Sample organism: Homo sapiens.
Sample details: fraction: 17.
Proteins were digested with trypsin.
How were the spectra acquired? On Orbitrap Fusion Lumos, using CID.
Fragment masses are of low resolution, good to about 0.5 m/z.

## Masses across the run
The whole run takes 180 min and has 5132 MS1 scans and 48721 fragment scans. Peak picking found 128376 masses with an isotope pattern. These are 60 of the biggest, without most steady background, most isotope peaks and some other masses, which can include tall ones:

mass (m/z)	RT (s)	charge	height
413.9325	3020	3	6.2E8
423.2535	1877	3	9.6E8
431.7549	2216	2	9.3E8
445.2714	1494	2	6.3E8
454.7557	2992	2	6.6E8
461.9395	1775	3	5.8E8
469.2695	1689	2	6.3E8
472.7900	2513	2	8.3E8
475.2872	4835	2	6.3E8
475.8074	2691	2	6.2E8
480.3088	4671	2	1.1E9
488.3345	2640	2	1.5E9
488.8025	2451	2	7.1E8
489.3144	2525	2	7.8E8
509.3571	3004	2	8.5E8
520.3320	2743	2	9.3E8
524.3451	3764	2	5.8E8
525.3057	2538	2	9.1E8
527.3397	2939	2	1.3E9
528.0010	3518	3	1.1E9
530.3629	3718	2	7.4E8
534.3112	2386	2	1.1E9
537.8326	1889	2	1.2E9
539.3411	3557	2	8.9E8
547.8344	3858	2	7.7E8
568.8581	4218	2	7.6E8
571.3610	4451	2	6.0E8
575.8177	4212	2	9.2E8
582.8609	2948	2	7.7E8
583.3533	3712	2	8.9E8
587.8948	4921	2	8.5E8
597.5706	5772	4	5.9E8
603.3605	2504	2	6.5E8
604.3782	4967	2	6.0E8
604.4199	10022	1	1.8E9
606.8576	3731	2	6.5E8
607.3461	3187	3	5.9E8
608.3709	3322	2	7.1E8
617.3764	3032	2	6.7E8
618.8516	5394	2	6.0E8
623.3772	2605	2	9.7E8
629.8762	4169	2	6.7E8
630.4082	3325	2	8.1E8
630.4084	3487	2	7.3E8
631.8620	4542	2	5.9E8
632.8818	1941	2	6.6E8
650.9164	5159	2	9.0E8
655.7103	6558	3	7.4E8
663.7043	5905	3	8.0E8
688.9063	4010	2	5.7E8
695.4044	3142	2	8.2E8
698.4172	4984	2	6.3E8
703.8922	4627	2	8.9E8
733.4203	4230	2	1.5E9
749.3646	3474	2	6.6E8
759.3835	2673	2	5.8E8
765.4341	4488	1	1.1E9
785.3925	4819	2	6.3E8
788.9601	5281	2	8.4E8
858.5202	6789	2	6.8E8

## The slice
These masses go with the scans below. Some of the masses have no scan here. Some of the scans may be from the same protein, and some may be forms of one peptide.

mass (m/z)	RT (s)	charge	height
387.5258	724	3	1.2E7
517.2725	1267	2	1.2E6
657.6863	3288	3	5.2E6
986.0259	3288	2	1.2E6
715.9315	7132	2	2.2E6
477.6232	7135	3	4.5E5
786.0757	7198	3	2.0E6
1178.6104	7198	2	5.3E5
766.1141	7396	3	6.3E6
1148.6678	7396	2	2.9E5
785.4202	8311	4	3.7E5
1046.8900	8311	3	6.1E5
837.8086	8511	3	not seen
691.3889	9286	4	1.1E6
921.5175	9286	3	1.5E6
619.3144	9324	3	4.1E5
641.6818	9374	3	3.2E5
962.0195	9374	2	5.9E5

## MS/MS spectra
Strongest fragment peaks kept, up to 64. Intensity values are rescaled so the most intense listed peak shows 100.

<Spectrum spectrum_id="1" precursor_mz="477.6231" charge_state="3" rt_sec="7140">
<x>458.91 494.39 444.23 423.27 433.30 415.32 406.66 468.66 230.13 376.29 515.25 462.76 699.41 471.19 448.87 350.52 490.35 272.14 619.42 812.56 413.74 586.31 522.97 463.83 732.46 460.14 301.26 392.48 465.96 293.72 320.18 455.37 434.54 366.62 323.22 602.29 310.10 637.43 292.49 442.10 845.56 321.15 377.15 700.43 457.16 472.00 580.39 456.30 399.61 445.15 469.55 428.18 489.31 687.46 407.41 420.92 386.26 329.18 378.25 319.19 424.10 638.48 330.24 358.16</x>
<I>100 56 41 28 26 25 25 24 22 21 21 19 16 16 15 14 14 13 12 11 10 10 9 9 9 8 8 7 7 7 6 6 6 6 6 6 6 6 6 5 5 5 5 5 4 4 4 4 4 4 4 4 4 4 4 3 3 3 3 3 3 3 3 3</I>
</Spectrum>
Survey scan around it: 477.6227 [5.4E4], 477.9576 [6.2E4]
Peak assignments:
m/z 272.14: y2
m/z 293.72: y6^2
m/z 350.52: y7^2
m/z 406.66: y8^2
m/z 423.27: b5^2
m/z 444.23: y4
m/z 445.15: y4 iso1
m/z 458.91: b6^2
m/z 494.39: b7^2
m/z 515.25: y5
m/z 522.97: b8^2
m/z 580.39: b9^2
m/z 586.31: y6
m/z 619.42: b3
m/z 699.41: y7
m/z 700.43: y7 iso1
m/z 732.46: b4
m/z 812.56: y8
m/z 845.56: b5
What it could be:
  [TMT6plex]-YLLLLAAGDPR (99%)
From: Proteasome adapter and scaffold protein ECM29 (ECPAS, Q5VYK3)

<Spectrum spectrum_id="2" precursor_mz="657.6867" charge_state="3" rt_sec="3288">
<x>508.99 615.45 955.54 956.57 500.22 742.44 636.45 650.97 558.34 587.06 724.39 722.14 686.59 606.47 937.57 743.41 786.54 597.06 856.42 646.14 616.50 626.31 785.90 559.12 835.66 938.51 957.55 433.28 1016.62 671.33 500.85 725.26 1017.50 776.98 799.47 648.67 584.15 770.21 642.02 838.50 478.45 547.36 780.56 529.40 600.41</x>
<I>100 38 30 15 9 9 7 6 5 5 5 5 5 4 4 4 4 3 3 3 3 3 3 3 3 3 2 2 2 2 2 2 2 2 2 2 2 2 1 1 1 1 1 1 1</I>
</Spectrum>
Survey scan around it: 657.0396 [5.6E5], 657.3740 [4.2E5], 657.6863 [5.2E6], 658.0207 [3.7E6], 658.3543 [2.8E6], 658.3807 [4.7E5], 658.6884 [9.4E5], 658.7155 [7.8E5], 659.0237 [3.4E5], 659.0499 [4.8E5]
Peak assignments:
m/z 433.28: y2
m/z 508.99: y9^2
m/z 558.34: y10^2
m/z 587.06: y11^2
m/z 615.45: y12^2
m/z 650.97: y13^2
m/z 671.33: b7
m/z 686.59: y14^2
m/z 722.14: y15^2
m/z 724.39: b8-H2O
m/z 725.26: b8-H2O iso1
m/z 742.44: b8
m/z 743.41: b8 iso1
m/z 785.90: y16^2
m/z 835.66: y17^2
m/z 856.42: b10
m/z 937.57: b11-H2O
m/z 938.51: b11-H2O iso1
m/z 955.54: b11
m/z 956.57: b11 iso1
m/z 1016.62: y9
What it could be:
  TSIVQAAAGGVPGGGSNNGK[TMT6plex] (99%)
From: PDZ and LIM domain protein 7 (PDLIM7, Q9NR12)

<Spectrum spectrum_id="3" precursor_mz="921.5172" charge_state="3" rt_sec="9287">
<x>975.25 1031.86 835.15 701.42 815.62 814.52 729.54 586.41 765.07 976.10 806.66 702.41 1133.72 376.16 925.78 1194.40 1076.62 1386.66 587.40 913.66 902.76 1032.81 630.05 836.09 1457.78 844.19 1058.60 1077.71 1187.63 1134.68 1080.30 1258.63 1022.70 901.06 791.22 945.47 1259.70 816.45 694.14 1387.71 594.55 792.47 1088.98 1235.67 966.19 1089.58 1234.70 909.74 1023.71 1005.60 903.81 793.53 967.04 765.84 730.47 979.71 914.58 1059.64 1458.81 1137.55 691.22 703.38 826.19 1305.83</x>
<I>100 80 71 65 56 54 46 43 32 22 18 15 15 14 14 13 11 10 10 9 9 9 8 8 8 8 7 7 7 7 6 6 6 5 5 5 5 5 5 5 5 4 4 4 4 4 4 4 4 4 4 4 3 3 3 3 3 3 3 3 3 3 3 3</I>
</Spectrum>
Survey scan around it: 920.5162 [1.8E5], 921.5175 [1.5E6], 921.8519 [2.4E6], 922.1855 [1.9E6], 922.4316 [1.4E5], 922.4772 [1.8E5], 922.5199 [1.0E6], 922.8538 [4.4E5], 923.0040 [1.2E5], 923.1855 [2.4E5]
Peak assignments:
m/z 376.16: y1
m/z 586.41: y3
m/z 587.40: y3 iso1
m/z 630.05: b10^2
m/z 701.42: y4
m/z 702.41: y4 iso1
m/z 729.54: b12^2
m/z 765.07: b13^2
m/z 806.66: b14-H2O^2
m/z 814.52: y5
m/z 815.62: b14^2
m/z 835.15: b15-H2O^2
m/z 909.74: y15^2
m/z 913.66: y6
m/z 914.58: y6 iso1
m/z 925.78: b16^2
m/z 945.47: b7
m/z 975.25: b17^2
m/z 1031.86: b18^2
m/z 1076.62: y7
m/z 1077.71: y7 iso1
m/z 1088.98: b19^2
m/z 1133.72: y8
m/z 1134.68: y8 iso1
m/z 1137.55: b20^2
m/z 1187.63: b9
m/z 1194.40: b21^2
m/z 1234.70: y9
m/z 1258.63: b10
m/z 1259.70: b10 iso1
m/z 1305.83: y10
m/z 1386.66: b11
m/z 1387.71: b11 iso1
m/z 1457.78: b12
m/z 1458.81: b12 iso1
What it could be:
  [TMT6plex]-PGTAFELLEAQAATGYVIDPIK[TMT6plex] (99%)
From: Plectin (PLEC, Q15149)

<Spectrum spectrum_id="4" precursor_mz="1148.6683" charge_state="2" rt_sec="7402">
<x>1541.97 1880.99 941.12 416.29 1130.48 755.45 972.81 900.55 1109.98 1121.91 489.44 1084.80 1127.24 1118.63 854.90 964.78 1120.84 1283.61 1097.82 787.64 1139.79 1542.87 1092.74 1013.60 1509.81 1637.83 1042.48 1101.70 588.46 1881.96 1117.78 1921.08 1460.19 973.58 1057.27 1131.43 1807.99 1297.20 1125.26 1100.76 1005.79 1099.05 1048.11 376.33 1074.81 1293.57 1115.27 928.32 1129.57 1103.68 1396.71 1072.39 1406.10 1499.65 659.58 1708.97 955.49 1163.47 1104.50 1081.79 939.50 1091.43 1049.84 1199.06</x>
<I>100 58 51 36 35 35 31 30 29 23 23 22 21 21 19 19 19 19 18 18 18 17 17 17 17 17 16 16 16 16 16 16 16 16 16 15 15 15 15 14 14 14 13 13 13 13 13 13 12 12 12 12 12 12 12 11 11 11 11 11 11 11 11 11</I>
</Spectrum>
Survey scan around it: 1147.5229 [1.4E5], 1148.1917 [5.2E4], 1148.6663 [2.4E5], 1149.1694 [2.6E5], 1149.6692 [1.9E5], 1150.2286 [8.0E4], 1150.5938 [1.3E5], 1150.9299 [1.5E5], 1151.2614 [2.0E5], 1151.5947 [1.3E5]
Peak assignments:
m/z 376.33: y1
m/z 416.29: b2
m/z 489.44: y2
m/z 588.46: y3
m/z 659.58: y4
m/z 755.45: b5
m/z 787.64: y5
m/z 900.55: y6
m/z 939.50: b7
m/z 941.12: y15^2
m/z 1013.60: y7
m/z 1139.79: p-H2O^2
m/z 1283.61: b10
m/z 1396.71: b11
m/z 1509.81: b12
m/z 1541.97: y12
m/z 1542.87: y12 iso1
m/z 1637.83: b13
m/z 1708.97: b14
m/z 1807.99: b15
m/z 1880.99: y15
m/z 1881.96: y15 iso1
m/z 1921.08: b16
What it could be:
  [TMT6plex]-SVPNQPSTNEILQAVLK[TMT6plex] (99%)
From: Proteasome adapter and scaffold protein ECM29 (ECPAS, Q5VYK3)

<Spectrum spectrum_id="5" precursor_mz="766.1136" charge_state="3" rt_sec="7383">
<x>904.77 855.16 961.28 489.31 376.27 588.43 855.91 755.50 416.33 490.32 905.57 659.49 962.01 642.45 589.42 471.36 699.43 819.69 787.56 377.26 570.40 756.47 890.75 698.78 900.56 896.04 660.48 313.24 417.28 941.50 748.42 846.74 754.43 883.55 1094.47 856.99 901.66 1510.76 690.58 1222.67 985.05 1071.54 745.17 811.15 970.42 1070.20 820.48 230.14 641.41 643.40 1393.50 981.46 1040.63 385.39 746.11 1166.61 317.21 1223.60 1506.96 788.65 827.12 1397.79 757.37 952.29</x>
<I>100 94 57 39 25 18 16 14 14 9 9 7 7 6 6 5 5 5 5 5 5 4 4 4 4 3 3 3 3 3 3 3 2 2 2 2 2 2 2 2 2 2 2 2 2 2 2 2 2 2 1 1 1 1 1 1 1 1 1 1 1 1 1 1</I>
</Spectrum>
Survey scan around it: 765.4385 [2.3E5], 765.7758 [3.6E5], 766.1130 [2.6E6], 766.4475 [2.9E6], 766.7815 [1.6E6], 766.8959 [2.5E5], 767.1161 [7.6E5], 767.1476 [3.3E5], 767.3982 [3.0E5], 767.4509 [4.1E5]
Same neutral mass as scan 4, at another charge and at about the same time. The peaks in common include that scan's b2, y1, y2, y3, y4, y5, y6 and y15^2.
Peak assignments:
m/z 317.21: b1
m/z 376.27: y1
m/z 377.26: y1 iso1
m/z 416.33: b2
m/z 417.28: b2 iso1
m/z 471.36: y2-H2O
m/z 489.31: y2
m/z 490.32: y2 iso1
m/z 570.40: y3-H2O
m/z 588.43: y3
m/z 589.42: y3 iso1
m/z 659.49: y4
m/z 660.48: y4 iso1
m/z 698.78: b11^2
m/z 755.50: b5 or b12^2
m/z 787.56: y5
m/z 788.65: y5 iso1
m/z 819.69: b13^2
m/z 855.16: b14^2
m/z 900.56: y6
m/z 901.66: y6 iso1
m/z 904.77: b15^2
m/z 941.50: y15^2
m/z 961.28: b16^2
What it could be:
  [TMT6plex]-SVPNQPSTNEILQAVLK[TMT6plex] (99%)
From: Proteasome adapter and scaffold protein ECM29 (ECPAS, Q5VYK3)

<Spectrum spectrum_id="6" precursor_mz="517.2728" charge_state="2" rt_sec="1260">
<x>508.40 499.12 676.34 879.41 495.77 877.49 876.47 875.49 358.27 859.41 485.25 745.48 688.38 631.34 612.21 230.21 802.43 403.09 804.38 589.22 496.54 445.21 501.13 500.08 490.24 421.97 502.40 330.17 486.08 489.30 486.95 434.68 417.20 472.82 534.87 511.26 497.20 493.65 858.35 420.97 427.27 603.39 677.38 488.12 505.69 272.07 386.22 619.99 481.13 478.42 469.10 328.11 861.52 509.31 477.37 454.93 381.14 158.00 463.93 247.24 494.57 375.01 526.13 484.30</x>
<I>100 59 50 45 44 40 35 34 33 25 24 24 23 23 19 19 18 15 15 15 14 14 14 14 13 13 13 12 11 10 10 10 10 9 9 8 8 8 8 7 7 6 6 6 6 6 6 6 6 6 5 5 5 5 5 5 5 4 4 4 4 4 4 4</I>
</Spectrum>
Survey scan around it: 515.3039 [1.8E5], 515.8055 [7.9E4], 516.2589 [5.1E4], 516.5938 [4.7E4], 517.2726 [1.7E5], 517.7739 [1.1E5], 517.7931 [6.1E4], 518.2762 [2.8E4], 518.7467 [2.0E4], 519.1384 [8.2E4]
Peak assignments:
m/z 158.00: y1-NH3
m/z 272.07: y3-NH3
m/z 330.17: a1
m/z 358.27: b1
m/z 386.22: y5-NH3
m/z 403.09: y5
m/z 417.20: a2
m/z 427.27: b2-H2O
m/z 445.21: b2
m/z 508.40: p-H2O^2
m/z 589.22: y6
m/z 603.39: a3
m/z 631.34: b3
m/z 676.34: y7
m/z 677.38: y7 iso1
m/z 688.38: b4
m/z 745.48: b5
m/z 802.43: b6
m/z 859.41: b7
What it could be:
  [TMT6plex]-QSWGGGGR (99%)
From: Low density lipoprotein receptor adapter protein 1 (LDLRAP1, Q5SW96)

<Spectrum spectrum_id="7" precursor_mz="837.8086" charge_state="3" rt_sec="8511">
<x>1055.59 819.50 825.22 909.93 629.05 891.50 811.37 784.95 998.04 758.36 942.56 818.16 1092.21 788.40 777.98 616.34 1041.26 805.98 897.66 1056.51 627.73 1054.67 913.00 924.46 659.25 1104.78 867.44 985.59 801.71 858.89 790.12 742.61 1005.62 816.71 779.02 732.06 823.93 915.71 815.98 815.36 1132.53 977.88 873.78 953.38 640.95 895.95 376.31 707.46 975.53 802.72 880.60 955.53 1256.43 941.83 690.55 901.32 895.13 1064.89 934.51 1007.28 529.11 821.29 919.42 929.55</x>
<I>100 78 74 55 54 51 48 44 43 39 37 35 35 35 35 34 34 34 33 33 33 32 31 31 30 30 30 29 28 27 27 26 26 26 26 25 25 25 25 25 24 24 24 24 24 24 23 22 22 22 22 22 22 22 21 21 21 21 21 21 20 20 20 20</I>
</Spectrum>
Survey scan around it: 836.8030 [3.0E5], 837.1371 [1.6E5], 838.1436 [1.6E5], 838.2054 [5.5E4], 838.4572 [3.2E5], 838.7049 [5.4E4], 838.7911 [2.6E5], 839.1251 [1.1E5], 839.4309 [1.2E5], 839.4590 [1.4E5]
Peak assignments:
m/z 616.34: y11^2
m/z 640.95: b10^2
m/z 690.55: b11^2
m/z 758.36: y6
m/z 924.46: b6-H2O
m/z 941.83: b16^2
m/z 942.56: b6
m/z 998.04: b17^2
m/z 1055.59: b7
m/z 1056.51: b7 iso1
m/z 1104.78: b19^2
m/z 1132.53: y10
What it could be:
  [TMT6plex]-ELQTQILPGAVGFVAQLNVER (90%)
From: GDP-D-glucose phosphorylase 1 (GDPGP1, Q6ZNW5)

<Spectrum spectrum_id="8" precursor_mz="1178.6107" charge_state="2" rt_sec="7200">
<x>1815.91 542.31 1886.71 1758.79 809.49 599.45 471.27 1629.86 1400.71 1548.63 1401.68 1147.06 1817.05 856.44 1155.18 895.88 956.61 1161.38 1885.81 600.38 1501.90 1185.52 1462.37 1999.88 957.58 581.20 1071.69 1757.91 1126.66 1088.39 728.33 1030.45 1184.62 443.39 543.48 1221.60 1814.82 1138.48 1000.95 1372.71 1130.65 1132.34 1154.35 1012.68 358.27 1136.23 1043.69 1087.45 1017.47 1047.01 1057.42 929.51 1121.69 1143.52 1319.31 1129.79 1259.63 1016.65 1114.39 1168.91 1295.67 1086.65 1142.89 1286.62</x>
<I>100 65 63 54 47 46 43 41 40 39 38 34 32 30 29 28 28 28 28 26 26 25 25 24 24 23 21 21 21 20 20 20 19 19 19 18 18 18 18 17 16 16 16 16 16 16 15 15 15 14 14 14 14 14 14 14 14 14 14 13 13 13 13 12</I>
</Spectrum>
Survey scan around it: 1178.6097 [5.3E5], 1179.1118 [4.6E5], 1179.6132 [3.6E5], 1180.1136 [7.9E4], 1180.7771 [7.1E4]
Peak assignments:
m/z 358.27: b1
m/z 443.39: a2
m/z 471.27: b2
m/z 542.31: b3
m/z 543.48: b3 iso1
m/z 581.20: y4
m/z 599.45: b4
m/z 728.33: y5
m/z 809.49: b6
m/z 856.44: y6
m/z 956.61: b7
m/z 1043.69: b8
m/z 1184.62: y9
m/z 1286.62: b10
m/z 1295.67: y10-H2O
m/z 1400.71: y11
m/z 1401.68: y11 iso1
m/z 1757.91: y14 or b14-H2O
m/z 1814.82: y15
m/z 1885.81: y16
What it could be:
  [TMT6plex]-QLAGPLFSENTLQFYNER (99%)
From: Mediator of RNA polymerase II transcription subunit 24 (MED24, O75448)

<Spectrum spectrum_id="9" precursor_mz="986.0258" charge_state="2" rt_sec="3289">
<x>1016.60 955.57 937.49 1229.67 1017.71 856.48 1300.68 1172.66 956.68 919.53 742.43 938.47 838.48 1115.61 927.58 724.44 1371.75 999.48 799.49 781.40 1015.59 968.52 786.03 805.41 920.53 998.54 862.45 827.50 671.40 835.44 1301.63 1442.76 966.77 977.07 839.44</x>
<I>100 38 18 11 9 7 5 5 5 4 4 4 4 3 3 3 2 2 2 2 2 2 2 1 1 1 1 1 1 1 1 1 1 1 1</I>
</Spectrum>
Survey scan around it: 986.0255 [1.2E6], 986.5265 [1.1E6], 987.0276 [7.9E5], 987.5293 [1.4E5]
Same neutral mass as scan 2, in a different charge state and at about the same time. The peaks in common include that scan's b7, b8, b10, b11 and y9.
Peak assignments:
m/z 671.40: b7
m/z 724.44: b8-H2O
m/z 742.43: b8
m/z 781.40: b9-H2O
m/z 799.49: b9
m/z 838.48: b10-H2O
m/z 856.48: b10
m/z 862.45: y7
m/z 919.53: y8
m/z 920.53: y8 iso1
m/z 927.58: a11
m/z 937.49: b11-H2O
m/z 955.57: b11
m/z 956.68: b11 iso1
m/z 999.48: y9-NH3
m/z 1016.60: y9
m/z 1017.71: y9 iso1
m/z 1115.61: y10
m/z 1172.66: y11
m/z 1229.67: y12
m/z 1300.68: y13
m/z 1301.63: y13 iso1
m/z 1371.75: y14
What it could be:
  TSIVQAAAGGVPGGGSNNGK[TMT6plex] (99%)
From: PDZ and LIM domain protein 7 (PDLIM7, Q9NR12)

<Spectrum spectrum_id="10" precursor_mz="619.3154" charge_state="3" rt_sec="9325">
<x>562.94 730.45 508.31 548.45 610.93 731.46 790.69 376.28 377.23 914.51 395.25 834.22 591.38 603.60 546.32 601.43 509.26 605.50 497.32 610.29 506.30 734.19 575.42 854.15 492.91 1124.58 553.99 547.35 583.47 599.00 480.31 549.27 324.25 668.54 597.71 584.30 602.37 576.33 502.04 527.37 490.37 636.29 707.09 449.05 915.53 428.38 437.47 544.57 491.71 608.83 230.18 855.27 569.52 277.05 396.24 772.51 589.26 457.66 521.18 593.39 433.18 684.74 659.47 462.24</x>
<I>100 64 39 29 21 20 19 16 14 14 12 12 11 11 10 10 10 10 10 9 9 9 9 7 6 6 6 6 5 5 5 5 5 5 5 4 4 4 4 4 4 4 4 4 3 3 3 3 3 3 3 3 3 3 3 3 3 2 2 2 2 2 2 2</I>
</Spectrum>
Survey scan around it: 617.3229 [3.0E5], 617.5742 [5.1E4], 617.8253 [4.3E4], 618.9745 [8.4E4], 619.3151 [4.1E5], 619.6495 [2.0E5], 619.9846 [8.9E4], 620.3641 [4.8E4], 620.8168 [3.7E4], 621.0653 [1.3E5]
Peak assignments:
m/z 277.05: y3
m/z 502.04: b8^2
m/z 521.18: y5
m/z 575.42: b9^2
m/z 610.93: b10^2
m/z 636.29: y6
m/z 668.54: b11^2
m/z 734.19: b12^2
m/z 772.51: b6
m/z 790.69: b13^2
m/z 834.22: b14^2
What it could be:
  [TMT6plex]-AGTLSITEFADMLSGN (90%)
From: Plectin (PLEC, Q15149)

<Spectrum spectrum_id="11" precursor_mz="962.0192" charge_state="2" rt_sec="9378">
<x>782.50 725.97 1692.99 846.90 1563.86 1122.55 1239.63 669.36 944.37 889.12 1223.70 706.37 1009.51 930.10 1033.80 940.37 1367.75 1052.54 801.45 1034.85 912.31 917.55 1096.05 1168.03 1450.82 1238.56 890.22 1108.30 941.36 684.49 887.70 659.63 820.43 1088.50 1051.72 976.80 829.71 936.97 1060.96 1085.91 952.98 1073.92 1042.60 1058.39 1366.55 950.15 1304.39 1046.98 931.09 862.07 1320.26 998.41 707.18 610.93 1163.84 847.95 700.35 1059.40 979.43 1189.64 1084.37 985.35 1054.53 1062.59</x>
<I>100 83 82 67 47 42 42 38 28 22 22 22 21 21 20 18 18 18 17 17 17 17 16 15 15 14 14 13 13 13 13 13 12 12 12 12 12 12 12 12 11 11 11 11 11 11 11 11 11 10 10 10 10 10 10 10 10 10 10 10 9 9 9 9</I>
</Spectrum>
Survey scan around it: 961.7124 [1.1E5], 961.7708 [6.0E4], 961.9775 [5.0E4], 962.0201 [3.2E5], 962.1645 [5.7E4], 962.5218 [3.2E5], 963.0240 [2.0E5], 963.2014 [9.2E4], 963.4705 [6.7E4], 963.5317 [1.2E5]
Peak assignments:
m/z 700.35: y7
m/z 801.45: y8
m/z 952.98: p-H2O^2
m/z 1009.51: b6
m/z 1122.55: b7
m/z 1223.70: b8
m/z 1450.82: b11
m/z 1563.86: b12
m/z 1692.99: b13
What it could be:
  [TMT6plex]-FLEVQYLTGGLIEPD (99%)
From: Plectin (PLEC, Q15149)

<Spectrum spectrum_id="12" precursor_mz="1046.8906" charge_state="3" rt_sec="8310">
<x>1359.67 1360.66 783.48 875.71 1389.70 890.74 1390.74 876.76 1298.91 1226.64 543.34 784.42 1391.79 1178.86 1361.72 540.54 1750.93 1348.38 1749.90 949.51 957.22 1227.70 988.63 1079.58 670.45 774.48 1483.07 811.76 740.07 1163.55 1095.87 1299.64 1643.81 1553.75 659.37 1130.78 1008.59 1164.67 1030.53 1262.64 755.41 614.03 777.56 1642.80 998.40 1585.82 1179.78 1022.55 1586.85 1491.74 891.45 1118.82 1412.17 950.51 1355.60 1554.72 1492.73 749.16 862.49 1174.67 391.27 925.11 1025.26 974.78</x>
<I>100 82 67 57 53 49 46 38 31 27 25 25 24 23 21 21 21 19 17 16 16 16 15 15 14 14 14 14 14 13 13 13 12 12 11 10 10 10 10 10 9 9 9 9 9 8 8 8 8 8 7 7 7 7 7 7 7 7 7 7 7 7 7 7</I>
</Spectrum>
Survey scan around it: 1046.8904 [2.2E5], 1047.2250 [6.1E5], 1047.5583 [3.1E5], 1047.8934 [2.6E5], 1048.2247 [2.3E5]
Peak assignments:
m/z 543.34: y5
m/z 614.03: b9^2
m/z 670.45: b4
m/z 740.07: y14-H2O^2
m/z 749.16: y14^2
m/z 755.41: a5
m/z 777.56: y15^2
m/z 783.48: b5
m/z 784.42: b5 iso1
m/z 875.71: y17^2
m/z 890.74: b14^2
m/z 949.51: y9
m/z 950.51: y9 iso1
m/z 957.22: y18^2
m/z 988.63: b16^2
m/z 1008.59: b7
m/z 1030.53: y19^2 or y10-H2O
m/z 1079.58: b8
m/z 1095.87: b18^2
m/z 1163.55: y11
m/z 1164.67: y11 iso1
m/z 1178.86: y22^2
m/z 1226.64: b9
m/z 1227.70: b9 iso1
m/z 1262.64: y12
m/z 1299.64: y24^2
m/z 1355.60: b23^2
m/z 1359.67: y13
m/z 1360.66: y13 iso1
m/z 1389.70: b10
m/z 1390.74: b10 iso1
m/z 1412.17: b24^2
m/z 1483.07: b26^2
m/z 1553.75: y15
m/z 1554.72: y15 iso1
m/z 1585.82: b12
m/z 1586.85: b12 iso1
m/z 1642.80: b13
m/z 1749.90: y17
m/z 1750.93: y17 iso1
What it could be:
  [TMT6plex]-QSPQLPQAFYPVGHPVDVSFGDLLAAR (99%)
From: Peptidyl-glycine alpha-amidating monooxygenase (PAM, P19021)

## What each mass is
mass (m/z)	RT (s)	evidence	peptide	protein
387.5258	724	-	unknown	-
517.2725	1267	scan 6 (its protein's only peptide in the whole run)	[TMT6plex]-QSWGGGGR	LDLRAP1 (rests on one peptide)
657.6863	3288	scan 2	TSIVQAAAGGVPGGGSNNGK[TMT6plex]	PDLIM7
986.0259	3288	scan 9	TSIVQAAAGGVPGGGSNNGK[TMT6plex]	PDLIM7
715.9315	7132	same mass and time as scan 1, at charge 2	[TMT6plex]-YLLLLAAGDPR	ECPAS
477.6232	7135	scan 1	[TMT6plex]-YLLLLAAGDPR	ECPAS
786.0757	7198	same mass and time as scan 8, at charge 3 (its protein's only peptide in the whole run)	[TMT6plex]-QLAGPLFSENTLQFYNER	MED24 (rests on one peptide)
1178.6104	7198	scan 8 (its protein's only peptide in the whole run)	[TMT6plex]-QLAGPLFSENTLQFYNER	MED24 (rests on one peptide)
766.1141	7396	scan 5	[TMT6plex]-SVPNQPSTNEILQAVLK[TMT6plex]	ECPAS
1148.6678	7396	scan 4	[TMT6plex]-SVPNQPSTNEILQAVLK[TMT6plex]	ECPAS
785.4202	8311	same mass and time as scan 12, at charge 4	[TMT6plex]-QSPQLPQAFYPVGHPVDVSFGDLLAAR	PAM
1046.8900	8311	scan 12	[TMT6plex]-QSPQLPQAFYPVGHPVDVSFGDLLAAR	PAM
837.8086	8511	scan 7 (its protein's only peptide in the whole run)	[TMT6plex]-ELQTQILPGAVGFVAQLNVER	GDPGP1 (rests on one peptide)
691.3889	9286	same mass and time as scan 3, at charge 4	[TMT6plex]-PGTAFELLEAQAATGYVIDPIK[TMT6plex]	PLEC
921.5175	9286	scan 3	[TMT6plex]-PGTAFELLEAQAATGYVIDPIK[TMT6plex]	PLEC
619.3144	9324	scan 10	[TMT6plex]-AGTLSITEFADMLSGN	PLEC
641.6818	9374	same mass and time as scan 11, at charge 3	[TMT6plex]-FLEVQYLTGGLIEPD	PLEC
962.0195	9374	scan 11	[TMT6plex]-FLEVQYLTGGLIEPD	PLEC

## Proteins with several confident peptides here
- Scans 1, 4 and 5: 2 peptides of Proteasome adapter and scaffold protein ECM29 (ECPAS, Q5VYK3). These scans cover residues 517-527 and 1606-1622 of its 1845 residues.
- Scans 3, 10 and 11: 3 peptides of Plectin (PLEC, Q15149). These scans cover residues 4097-4118, 4361-4376 and 4524-4538 of its 4684 residues.